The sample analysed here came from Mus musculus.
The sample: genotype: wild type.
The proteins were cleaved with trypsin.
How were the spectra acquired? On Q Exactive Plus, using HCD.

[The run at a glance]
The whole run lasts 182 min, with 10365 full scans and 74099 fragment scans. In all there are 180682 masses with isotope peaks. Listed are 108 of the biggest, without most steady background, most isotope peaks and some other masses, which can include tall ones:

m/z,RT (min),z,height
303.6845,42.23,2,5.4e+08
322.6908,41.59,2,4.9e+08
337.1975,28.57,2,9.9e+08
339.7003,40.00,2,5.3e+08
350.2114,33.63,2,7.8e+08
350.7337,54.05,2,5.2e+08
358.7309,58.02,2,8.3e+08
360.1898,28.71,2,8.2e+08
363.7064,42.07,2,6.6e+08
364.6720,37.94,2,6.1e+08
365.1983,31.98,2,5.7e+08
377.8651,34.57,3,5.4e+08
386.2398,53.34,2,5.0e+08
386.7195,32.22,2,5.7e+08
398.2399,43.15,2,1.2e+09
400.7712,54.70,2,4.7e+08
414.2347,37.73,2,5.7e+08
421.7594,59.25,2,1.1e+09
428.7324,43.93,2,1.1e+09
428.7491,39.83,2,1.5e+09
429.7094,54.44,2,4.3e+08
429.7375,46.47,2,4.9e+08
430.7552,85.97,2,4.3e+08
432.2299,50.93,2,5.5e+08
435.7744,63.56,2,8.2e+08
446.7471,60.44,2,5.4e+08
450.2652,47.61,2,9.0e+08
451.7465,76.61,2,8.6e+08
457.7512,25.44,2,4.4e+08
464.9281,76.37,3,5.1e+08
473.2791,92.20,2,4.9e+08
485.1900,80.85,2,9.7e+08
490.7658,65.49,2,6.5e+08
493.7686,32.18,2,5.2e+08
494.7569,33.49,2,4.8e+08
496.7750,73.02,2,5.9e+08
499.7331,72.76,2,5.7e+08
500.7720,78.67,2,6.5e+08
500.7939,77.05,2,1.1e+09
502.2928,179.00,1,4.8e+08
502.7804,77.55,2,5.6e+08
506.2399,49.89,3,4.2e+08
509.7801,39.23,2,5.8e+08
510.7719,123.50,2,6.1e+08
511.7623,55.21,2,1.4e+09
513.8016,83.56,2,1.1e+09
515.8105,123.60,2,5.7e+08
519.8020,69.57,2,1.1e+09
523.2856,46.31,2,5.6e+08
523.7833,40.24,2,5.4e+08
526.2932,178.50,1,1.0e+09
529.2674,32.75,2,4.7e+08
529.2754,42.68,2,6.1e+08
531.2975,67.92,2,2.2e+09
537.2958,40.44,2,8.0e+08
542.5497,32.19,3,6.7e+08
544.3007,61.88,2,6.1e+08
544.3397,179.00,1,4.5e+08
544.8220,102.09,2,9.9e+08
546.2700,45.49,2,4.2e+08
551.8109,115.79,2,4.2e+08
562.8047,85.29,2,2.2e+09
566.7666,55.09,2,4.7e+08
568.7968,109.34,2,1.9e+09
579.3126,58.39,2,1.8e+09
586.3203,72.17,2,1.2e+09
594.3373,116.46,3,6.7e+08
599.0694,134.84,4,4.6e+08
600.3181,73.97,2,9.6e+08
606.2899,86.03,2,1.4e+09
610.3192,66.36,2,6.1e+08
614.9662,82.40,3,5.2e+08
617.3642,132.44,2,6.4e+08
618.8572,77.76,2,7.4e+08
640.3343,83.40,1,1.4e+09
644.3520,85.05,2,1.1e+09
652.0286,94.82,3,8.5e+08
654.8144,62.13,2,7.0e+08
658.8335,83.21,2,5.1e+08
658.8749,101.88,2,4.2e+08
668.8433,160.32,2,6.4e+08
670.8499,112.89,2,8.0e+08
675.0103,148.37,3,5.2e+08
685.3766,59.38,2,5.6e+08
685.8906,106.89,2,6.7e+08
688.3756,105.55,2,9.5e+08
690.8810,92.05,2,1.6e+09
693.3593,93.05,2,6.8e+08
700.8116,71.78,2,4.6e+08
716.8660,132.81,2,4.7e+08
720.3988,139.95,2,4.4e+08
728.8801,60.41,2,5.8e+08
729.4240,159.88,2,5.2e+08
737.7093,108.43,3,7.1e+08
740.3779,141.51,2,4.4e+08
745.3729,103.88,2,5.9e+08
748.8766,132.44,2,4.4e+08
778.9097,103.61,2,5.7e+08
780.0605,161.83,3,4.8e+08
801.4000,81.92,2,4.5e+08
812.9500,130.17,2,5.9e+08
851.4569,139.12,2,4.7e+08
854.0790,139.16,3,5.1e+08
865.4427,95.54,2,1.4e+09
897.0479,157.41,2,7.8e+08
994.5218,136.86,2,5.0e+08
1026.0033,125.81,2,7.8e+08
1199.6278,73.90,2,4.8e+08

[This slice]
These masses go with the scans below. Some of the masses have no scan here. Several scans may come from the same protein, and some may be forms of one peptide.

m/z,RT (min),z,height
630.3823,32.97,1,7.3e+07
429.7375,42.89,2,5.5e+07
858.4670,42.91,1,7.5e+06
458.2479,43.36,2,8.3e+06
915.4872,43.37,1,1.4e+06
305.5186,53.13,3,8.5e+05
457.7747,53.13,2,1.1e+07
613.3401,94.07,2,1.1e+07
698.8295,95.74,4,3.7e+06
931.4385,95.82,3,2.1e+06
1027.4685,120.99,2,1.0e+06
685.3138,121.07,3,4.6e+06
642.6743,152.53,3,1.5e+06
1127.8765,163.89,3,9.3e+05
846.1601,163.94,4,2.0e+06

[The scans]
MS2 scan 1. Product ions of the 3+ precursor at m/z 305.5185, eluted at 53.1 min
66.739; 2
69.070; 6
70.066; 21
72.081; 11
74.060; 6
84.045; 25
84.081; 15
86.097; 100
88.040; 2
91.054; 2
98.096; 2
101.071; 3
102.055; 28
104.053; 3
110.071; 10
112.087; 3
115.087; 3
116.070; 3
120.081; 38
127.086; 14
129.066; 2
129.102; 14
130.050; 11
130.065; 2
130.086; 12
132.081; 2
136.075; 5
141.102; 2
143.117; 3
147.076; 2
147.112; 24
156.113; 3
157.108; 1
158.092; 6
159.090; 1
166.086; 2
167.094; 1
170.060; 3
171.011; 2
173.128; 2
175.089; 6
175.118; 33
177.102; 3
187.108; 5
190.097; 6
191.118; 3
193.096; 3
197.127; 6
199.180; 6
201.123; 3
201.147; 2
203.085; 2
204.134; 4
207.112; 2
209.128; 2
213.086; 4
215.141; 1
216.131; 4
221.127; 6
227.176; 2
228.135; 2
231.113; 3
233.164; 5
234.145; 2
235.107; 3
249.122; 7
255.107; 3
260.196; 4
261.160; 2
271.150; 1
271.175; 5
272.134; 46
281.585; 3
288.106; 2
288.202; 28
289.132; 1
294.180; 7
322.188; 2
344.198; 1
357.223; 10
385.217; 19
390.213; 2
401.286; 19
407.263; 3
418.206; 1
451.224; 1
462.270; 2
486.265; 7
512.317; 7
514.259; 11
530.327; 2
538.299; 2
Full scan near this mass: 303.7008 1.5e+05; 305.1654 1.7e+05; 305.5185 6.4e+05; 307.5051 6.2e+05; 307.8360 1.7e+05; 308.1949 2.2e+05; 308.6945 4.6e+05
Labelled peaks: y(1) +R 175.118, y(2) +I 288.202, y(3) +I 401.286, y(3)++ 201.147, y(4) +E 530.327, y(5)+++ +L 215.141, b(2) +RD 272.134, b(3) +L 385.217, b(4) +E 514.259, y(1)-H2O 157.108, y(1)-NH3 158.092, y(2)-NH3 271.175, y(4)-H2O 512.317, b(2)-NH3 255.107, b(4)-NH3++ 249.122, a(3) 357.223, a(4) 486.265, int(II-CO) 199.180, int(II) 227.176, imm E-H2O 84.045, imm L/I 86.097, imm D 88.040, imm E 102.055, imm R-NH3 112.087
What it could be:
  RDLEIIR (confidence 95%)

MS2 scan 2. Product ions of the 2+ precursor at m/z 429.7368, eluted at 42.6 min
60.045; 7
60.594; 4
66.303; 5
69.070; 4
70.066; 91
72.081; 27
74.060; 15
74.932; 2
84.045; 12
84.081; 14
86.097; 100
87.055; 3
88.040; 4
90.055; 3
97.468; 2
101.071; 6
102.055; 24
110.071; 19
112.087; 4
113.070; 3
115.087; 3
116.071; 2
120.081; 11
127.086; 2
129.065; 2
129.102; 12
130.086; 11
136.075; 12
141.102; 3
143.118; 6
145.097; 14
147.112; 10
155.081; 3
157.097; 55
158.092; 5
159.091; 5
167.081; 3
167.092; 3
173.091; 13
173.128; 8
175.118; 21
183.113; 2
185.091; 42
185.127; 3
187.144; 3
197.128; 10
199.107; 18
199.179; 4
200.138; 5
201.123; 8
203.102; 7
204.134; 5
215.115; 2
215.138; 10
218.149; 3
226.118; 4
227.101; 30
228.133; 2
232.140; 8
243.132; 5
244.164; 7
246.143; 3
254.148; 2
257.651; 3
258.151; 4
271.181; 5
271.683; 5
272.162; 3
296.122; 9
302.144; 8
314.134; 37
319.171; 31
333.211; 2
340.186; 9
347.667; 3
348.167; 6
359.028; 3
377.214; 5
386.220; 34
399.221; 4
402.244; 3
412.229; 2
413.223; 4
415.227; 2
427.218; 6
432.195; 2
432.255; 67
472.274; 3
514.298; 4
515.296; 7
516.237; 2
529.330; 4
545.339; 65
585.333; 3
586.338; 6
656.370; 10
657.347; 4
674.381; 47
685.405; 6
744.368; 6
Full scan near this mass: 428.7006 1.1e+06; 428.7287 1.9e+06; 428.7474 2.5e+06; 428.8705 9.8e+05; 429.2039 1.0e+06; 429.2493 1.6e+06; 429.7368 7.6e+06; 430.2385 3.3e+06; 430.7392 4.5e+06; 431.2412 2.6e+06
Labelled peaks: y(1) +R 175.118, y(2) +G 232.140, y(3) +S 319.171, y(4) +I 432.255, y(5) +I 545.339, y(6) +E 674.381, y(7)++ +P 386.220, b(2) +SP 185.091, b(3) +E 314.134, b(4) +I 427.218, y(1)-NH3 158.092, y(2)-NH3 215.115, y(3)-NH3 302.144, y(4)-NH3 415.227, y(6)-H2O 656.370, y(7)-H2O++ 377.214, b(2)-H2O 167.081, b(3)-H2O 296.122, a(1) 60.045, a(2) 157.097, a(4) 399.221, int(IS-CO) 173.128, int(IS-H2O) 183.113, int(PE-CO) 199.107, int(IS) 201.123, int(EI-CO) 215.138, int(PE) 227.101, int(EI) 243.132, int(PEI) 340.186, imm P 70.066, imm E-H2O 84.045, imm L/I 86.097, imm E 102.055, imm R-NH3 112.087
What it could be:
  SPEIISGR (confidence 99%)

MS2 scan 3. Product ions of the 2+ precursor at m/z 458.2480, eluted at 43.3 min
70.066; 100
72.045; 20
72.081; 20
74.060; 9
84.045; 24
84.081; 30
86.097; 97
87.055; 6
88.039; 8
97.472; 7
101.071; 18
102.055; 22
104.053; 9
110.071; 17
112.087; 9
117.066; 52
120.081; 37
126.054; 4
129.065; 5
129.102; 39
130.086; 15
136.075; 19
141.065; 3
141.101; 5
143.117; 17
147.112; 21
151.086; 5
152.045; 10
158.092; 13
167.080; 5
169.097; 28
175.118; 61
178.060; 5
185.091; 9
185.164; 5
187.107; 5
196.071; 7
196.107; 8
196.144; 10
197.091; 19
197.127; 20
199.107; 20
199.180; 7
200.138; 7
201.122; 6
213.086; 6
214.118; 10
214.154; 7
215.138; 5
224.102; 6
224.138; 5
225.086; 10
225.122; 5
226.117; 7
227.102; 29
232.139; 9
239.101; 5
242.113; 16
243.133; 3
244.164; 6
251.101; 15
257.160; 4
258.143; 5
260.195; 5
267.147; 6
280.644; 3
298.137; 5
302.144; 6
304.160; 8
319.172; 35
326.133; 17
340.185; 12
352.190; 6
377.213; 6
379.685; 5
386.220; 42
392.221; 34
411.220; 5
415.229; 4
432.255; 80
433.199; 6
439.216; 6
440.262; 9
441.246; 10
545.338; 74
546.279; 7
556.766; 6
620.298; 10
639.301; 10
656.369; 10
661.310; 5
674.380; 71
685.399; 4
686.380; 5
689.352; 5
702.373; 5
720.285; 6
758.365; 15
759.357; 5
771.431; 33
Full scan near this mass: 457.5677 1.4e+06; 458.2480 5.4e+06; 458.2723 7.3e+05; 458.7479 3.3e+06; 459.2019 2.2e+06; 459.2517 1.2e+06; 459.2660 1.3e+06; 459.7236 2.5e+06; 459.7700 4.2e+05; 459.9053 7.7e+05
Compared with scan 2, this peptide measures about 57.02 Da heavier. Shared peaks include scan 2's y(1), y(2), y(3), y(4), y(5), y(6) and y(7)++. Moved by the same mass: scan 2's b(2) to 242.113.
Labelled peaks: y(1) +R 175.118, y(2) +G 232.139, y(3) +S 319.172, y(4) +I 432.255, y(5) +I 545.338, y(6) +E 674.380, y(7) +P 771.431, y(7)++ 386.220, b(2) +(cam)-SP 242.113, y(1)-NH3 158.092, y(3)-NH3 302.144, y(4)-NH3 415.229, y(6)-H2O 656.369, y(7)-H2O++ 377.213, b(2)-H2O 224.102, a(1) 117.066, a(2) 214.118, int(PE-CO) 199.107, int(IS) 201.122, int(EI-CO) 215.138, int(EI-H2O) 225.122, int(PE) 227.102, int(EI) 243.133, int(ISG) 258.143, int(PEI) 340.185, imm P 70.066, imm E-H2O 84.045, imm L/I 86.097, imm E 102.055, imm R-NH3 112.087
What it could be:
  (cam)-SPEIISGR (confidence 85%)

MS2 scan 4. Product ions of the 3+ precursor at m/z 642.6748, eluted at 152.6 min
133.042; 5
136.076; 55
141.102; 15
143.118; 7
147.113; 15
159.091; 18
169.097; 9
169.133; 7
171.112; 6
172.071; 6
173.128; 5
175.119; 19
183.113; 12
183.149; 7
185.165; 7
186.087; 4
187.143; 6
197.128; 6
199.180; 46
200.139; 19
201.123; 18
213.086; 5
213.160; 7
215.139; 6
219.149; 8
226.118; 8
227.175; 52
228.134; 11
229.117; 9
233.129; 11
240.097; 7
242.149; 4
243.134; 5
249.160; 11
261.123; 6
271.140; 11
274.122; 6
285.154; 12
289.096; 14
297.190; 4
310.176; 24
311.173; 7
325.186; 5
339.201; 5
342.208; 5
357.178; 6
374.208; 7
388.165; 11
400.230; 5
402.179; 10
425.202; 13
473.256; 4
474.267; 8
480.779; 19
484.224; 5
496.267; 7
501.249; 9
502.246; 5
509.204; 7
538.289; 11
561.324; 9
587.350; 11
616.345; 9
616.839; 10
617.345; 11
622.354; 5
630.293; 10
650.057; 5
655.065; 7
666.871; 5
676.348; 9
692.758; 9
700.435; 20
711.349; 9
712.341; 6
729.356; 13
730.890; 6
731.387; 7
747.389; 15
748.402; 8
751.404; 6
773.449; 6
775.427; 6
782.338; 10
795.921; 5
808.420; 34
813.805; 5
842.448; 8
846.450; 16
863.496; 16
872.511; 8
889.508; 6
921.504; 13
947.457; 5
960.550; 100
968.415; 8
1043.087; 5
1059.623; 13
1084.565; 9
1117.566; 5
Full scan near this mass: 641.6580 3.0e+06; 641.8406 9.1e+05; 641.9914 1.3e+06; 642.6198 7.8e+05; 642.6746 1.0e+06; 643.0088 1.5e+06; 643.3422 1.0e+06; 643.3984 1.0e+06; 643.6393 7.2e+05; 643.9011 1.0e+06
Labelled peaks: y(1) +K 147.113, y(2) +Y 310.176, y(3) +D 425.202, y(4) +I 538.289, y(6) +NV 751.404, y(7) +G 808.420, y(8) +L 921.504, y(9) +Y 1084.565, b(2) +EV 229.117, b(3) +I 342.208, b(5) +C(cam)Q 630.293, b(6) +V 729.356, b(7) +L 842.448, b(4)-H2O 484.224, b(6)-H2O 711.349, b(6)-NH3 712.341, a(2) 201.123, int(GNV) 271.140, int(LGN) 285.154, int(C(cam)QV) 388.165, int(IC(cam)Q) 402.179, int(VIC(cam)Q) 501.249, imm C(cam) 133.042, imm Y 136.076
What it could be:
  EVIC(cam)QVLYLGNVIDYK (confidence 99%)

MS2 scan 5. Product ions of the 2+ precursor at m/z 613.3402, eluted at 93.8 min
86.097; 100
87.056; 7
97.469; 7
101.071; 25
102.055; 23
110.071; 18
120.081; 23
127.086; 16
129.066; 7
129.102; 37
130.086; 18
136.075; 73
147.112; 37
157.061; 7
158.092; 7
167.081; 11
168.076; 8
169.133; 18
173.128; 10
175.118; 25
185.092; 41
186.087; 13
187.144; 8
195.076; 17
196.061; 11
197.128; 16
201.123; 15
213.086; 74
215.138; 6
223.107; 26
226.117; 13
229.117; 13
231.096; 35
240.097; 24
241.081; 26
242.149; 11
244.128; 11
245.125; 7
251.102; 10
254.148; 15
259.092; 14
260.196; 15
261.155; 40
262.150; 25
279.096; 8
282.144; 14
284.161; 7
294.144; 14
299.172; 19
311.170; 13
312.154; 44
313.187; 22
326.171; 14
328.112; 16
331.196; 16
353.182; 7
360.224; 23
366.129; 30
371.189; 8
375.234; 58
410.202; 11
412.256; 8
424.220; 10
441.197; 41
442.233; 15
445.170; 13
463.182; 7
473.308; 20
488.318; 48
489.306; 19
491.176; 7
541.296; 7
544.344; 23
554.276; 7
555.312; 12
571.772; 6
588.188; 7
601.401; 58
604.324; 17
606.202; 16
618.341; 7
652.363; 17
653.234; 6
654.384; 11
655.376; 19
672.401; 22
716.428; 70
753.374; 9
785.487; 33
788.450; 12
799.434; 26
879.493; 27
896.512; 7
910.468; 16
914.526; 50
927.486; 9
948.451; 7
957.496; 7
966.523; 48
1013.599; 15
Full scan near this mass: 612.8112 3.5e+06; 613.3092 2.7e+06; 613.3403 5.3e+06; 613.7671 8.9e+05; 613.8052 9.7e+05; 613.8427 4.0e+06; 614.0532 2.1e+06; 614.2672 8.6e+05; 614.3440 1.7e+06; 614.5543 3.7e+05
Labelled peaks: y(1) +K 147.112, y(2) +N 261.155, y(3) +V 360.224, y(4) +L 473.308, y(5) +A 544.344, y(6) +Q 672.401, y(7) +I 785.487, y(8) +E 914.526, y(9) +V 1013.599, b(2) +DP 213.086, b(3) +V 312.154, b(4) +E 441.197, b(5) +I 554.276, b(7) +QA 753.374, y(1)-H2O 129.102, y(1)-NH3 130.086, y(2)-NH3 244.128, y(6)-NH3 655.376, y(8)-H2O 896.512, b(2)-H2O 195.076, b(3)-H2O 294.144, a(2) 185.092, a(3) 284.161, int(IQA) 313.187, int(PVE) 326.171, int(EIQ-H2O) 353.182, int(EIQ) 371.189, int(QALV) 412.256, imm L/I 86.097, imm N 87.056, imm Q 101.071, imm E 102.055
What it could be:
  DPVEIQALVNK (confidence 99%)
Likely also present: EESYDLILSR [z=2] - y(1) 175.118, b(2) 259.092, y(2) 262.150, y(3) 375.234, y(4) 488.318, y(5) 601.401, y(6) 716.428, y(7) 879.493, y(8) 966.523

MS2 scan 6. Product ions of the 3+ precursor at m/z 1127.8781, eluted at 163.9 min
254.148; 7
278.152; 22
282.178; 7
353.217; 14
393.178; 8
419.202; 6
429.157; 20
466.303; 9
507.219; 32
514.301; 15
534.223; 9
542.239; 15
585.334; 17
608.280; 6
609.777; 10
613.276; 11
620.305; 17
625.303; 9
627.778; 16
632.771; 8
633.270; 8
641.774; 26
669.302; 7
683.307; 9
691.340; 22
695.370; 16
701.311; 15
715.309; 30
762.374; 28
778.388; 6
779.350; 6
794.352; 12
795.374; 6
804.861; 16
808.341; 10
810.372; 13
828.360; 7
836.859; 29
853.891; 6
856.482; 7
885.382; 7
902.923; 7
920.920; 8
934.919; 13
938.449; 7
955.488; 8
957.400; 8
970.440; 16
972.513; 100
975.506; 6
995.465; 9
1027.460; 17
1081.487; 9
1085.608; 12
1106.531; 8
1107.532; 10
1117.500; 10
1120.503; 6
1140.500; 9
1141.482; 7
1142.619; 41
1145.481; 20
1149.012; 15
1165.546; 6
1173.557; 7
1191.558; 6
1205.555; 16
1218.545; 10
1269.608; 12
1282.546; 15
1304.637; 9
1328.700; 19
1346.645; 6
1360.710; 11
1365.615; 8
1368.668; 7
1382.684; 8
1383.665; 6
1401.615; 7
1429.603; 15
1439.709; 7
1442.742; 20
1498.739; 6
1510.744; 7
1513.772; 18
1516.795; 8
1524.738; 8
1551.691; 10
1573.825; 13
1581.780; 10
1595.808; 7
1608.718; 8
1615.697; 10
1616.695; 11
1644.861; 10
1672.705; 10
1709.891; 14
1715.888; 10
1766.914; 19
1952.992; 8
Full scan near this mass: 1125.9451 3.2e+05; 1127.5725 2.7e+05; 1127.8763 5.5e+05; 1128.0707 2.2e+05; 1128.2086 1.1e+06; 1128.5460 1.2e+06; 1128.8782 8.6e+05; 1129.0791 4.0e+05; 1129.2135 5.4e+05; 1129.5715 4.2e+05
Labelled peaks: y(2) +MK 278.152, y(3) +D 393.178, y(4) +N 507.219, y(5) +I 620.305, y(6) +A 691.340, y(7) +A 762.374, y(9) +PI 972.513, y(10) +L 1085.608, y(11) +G 1142.619, y(12) +W 1328.700, y(13) +N 1442.742, y(14) +A 1513.772, y(16) +PV 1709.891, y(17) +G 1766.914, y(18) +W 1952.992, b(3) +DFR 419.202, b(4) +D 534.223, b(6) +YL 810.372, b(7) +M(ox) 957.400, b(9) +ST 1145.481, b(10) +H 1282.546, b(10)++ 641.774, b(11) +F 1429.603, b(11)++ 715.309, b(12) +W 1615.697, b(12)++ 808.341, b(13) +G 1672.705, b(13)++ 836.859, b(14)++ +P 885.382, b(15)++ +V 934.919, b(16)++ +A 970.440, b(17)++ +N 1027.460, b(18)++ +W 1120.503, b(19)++ +G 1149.012, b(20)++ +L 1205.555, y(9)-NH3 955.488, y(15)-NH3 1595.808, b(9)-CH4SO 1081.487, b(10)-CH4SO 1218.545, b(10)-H2O++ 632.771, b(10)-NH3++ 633.270, b(11)-CH4SO 1365.615, b(12)-CH4SO 1551.691, b(13)-CH4SO 1608.718, b(19)-NH3++ 1140.500, a(11) 1401.615, parent-CH4SO+++ 1106.531, int(GPV) 254.148, int(PIA) 282.178, int(PIAA) 353.217, int(PIAAI) 466.303, int(PVANWG) 625.303, b(12) 13C 1616.695
What it could be:
  DFRDYLM(ox)STHFWGPVANWGLPIAAINDMK (confidence 99%)

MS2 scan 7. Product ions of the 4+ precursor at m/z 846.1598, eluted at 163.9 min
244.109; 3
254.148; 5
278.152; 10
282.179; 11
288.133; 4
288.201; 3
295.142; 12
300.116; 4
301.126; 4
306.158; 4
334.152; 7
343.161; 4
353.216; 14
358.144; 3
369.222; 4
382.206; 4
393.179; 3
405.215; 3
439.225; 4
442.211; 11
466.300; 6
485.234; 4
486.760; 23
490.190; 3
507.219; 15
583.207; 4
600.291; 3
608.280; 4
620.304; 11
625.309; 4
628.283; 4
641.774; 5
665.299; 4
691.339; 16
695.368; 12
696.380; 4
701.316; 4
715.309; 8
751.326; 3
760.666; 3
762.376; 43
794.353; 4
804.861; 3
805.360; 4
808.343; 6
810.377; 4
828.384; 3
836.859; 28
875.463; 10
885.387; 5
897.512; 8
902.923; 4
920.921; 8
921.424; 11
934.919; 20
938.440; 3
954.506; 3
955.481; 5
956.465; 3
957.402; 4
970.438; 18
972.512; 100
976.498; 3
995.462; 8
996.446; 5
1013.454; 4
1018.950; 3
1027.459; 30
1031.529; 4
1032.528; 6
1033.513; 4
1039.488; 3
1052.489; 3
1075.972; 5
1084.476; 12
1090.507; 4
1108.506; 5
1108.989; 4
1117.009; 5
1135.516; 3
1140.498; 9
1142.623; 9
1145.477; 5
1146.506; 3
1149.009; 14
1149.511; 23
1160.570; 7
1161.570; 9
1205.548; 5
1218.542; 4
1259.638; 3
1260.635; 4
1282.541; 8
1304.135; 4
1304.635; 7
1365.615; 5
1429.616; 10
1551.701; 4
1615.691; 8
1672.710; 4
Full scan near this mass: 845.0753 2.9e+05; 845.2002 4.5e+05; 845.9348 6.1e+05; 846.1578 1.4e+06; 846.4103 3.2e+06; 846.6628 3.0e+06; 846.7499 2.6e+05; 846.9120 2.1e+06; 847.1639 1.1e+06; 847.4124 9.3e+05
Same neutral mass as scan 6, at another charge and at about the same time. Shared peaks include that scan's y(2), y(3), y(4), y(5), y(6), y(7), y(9) and y(11).
Labelled peaks: y(2) +MK 278.152, y(3) +D 393.179, y(4) +N 507.219, y(5) +I 620.304, y(6) +A 691.339, y(7) +A 762.376, y(8) +I 875.463, y(9) +P 972.512, y(9)++ 486.760, y(11) +GL 1142.623, b(6) 810.377, b(7) +M(ox) 957.402, b(9) +ST 1145.477, b(10) +H 1282.541, b(10)++ 641.774, b(11) +F 1429.616, b(11)++ 715.309, b(12) +W 1615.691, b(12)++ 808.343, b(13) +G 1672.710, b(13)++ 836.859, b(14)++ +P 885.387, b(15)++ +V 934.919, b(16)++ +A 970.438, b(17)++ +N 1027.459, b(19)++ +WG 1149.009, b(20)++ +L 1205.548, y(4)-NH3 490.190, y(9)-H2O 954.506, y(9)-NH3 955.481, b(10)-CH4SO 1218.542, b(11)-CH4SO 1365.615, b(12)-CH4SO 1551.701, b(17)-NH3++ 1018.950, b(19)-NH3++ 1140.498, int(WG) 244.109, int(GPV) 254.148, int(PIA) 282.179, int(NW) 301.126, int(FW-CO) 306.158, int(FW) 334.152, int(IND) 343.161, int(PIAA) 353.216, int(PVAN) 382.206, int(PIAAI) 466.300, int(PVANWG) 625.309, b(19)++ 13C 1149.511
What it could be:
  DFRDYLM(ox)STHFWGPVANWGLPIAAINDMK (confidence 99%)

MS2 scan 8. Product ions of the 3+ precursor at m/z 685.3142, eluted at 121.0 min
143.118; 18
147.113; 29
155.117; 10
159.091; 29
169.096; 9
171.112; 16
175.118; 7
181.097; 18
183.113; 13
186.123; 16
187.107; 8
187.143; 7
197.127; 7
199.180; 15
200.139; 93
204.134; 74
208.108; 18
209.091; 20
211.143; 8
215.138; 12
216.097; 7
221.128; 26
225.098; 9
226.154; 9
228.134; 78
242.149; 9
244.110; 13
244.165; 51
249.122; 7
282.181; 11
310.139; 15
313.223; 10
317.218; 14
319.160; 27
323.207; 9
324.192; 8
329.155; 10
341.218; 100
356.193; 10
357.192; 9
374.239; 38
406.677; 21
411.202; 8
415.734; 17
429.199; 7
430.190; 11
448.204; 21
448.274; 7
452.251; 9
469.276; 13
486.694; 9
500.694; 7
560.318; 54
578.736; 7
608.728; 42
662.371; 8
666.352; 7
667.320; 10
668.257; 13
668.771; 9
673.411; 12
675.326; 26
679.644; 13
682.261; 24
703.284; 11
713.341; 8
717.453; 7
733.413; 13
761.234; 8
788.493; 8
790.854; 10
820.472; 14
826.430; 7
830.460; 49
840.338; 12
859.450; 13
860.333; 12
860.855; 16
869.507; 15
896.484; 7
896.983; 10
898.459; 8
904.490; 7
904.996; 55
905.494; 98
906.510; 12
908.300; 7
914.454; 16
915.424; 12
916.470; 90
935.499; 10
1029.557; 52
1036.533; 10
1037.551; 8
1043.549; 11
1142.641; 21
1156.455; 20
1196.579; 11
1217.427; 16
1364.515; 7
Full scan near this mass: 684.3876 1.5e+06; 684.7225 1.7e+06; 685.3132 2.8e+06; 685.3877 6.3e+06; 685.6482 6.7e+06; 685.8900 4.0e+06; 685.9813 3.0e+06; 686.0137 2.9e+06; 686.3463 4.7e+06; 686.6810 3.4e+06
Labelled peaks: y(1) +K 147.113, y(2) +G 204.134, y(3) +I 317.218, y(4) +G 374.239, y(5) +W 560.318, y(7) +FI 820.472, y(8) +D 935.499, y(10) +C(cam)T 1196.579, y(11)++ +H 667.320, y(13)++ +C(cam)S 790.854, y(2)-H2O 186.123, y(2)-NH3 187.107, b(2)-H2O 208.108, b(2)-NH3 209.091, b(3)-NH3 310.139, b(6)-H2O 703.284, b(7)-H2O 840.338, b(8)-H2O++ 500.694, b(10)-NH3 1217.427, b(10)-H2O++ 608.728, b(11)-NH3 1364.515, b(11)-H2O++ 682.261, b(14)-NH3++ 860.855, parent-NH3+++ 679.644, int(GIG) 228.134, int(IWG) 357.192, imm W 159.091
What it could be:
  QPTFC(cam)SHC(cam)TDFIWGIGK (confidence 99%)

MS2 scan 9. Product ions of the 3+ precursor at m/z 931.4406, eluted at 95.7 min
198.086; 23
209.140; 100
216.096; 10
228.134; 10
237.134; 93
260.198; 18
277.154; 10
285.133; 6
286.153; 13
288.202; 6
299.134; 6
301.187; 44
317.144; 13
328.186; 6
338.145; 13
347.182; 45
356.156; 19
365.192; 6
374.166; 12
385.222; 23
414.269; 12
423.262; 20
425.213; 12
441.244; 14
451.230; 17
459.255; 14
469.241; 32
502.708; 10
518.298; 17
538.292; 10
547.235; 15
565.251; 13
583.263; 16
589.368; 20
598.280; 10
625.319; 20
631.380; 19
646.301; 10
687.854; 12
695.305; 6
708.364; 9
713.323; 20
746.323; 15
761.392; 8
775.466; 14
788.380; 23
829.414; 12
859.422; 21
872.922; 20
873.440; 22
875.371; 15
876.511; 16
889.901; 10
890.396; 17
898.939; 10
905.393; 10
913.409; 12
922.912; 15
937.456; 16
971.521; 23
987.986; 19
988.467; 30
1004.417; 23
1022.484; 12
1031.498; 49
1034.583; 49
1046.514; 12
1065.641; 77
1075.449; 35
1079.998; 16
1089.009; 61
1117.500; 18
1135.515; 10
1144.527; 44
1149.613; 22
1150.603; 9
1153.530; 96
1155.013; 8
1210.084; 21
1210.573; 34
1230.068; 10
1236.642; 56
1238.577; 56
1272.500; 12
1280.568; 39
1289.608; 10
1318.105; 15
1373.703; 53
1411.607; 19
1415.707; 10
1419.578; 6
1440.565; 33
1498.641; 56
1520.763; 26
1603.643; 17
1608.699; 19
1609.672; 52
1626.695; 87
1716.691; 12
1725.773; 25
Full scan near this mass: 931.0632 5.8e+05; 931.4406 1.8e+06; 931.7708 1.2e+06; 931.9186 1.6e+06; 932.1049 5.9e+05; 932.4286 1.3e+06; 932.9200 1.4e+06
Labelled peaks: y(2) +LR 288.202, y(5) +TSI 589.368, y(7) +SV 775.466, y(8) +T 876.511, y(10) +GT 1034.583, y(11) +N(deam) 1149.613, y(12) +S 1236.642, y(13) +H 1373.703, y(14) +F 1520.763, y(15)++ +H 829.414, y(16)++ +S 872.922, y(17)++ +E 937.456, y(18)++ +T 987.986, y(19)++ +S 1031.498, b(3) +GTG 216.096, b(4) +T 317.144, b(5) +G 374.166, y(19)-H2O++ 1022.484, y(20)-NH3++ 1079.998, y(21)-NH3++ 1144.527, b(3)-H2O 198.086, b(4)-H2O 299.134, b(5)-H2O 356.156, b(6)-H2O 469.241, b(7)-H2O 598.280
What it could be:
  GTGTGIENSTESHFHSN(deam)GTTSVTSILR isolated at M+1 (confidence 90%)

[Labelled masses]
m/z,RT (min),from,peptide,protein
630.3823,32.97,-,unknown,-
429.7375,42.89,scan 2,SPEIISGR,Mpc1
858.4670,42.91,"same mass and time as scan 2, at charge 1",SPEIISGR,Mpc1
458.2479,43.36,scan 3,(cam)-SPEIISGR,Mpc1
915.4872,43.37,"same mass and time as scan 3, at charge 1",(cam)-SPEIISGR,Mpc1
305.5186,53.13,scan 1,RDLEIIR,Lyrm4 (or a close relative)
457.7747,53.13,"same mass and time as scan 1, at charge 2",RDLEIIR,Lyrm4 (or a close relative)
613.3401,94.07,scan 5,DPVEIQALVNK,Lyrm4
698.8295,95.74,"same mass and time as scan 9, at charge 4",GTGTGIENSTESHFHSN(deam)GTTSVTSILR isolated at M+1,Cd200
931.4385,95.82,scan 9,GTGTGIENSTESHFHSN(deam)GTTSVTSILR isolated at M+1,Cd200
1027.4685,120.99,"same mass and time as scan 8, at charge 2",QPTFC(cam)SHC(cam)TDFIWGIGK,Prkcg
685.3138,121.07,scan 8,QPTFC(cam)SHC(cam)TDFIWGIGK,Prkcg
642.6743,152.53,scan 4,EVIC(cam)QVLYLGNVIDYK,Cd200
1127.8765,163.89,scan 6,DFRDYLM(ox)STHFWGPVANWGLPIAAINDMK,Mpc1
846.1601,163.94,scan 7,DFRDYLM(ox)STHFWGPVANWGLPIAAINDMK,Mpc1

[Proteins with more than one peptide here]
- Scans 1 and 5: 2 peptides of LYR motif-containing protein 4 (Lyrm4, Q8K215). These scans cover residues 48-58 and 61-67 of its 91 residues. 1 of the peptides could also come from a close relative.
- Scans 2, 3, 6 and 7: 2 peptides of Mitochondrial pyruvate carrier 1 (Mpc1, P63030). These scans cover residues 17-45 and 47-54 of its 109 residues.
- Scans 4 and 9: 2 peptides of OX-2 membrane glycoprotein (Cd200, O54901). These scans cover residues 174-200 and 211-226 of its 278 residues.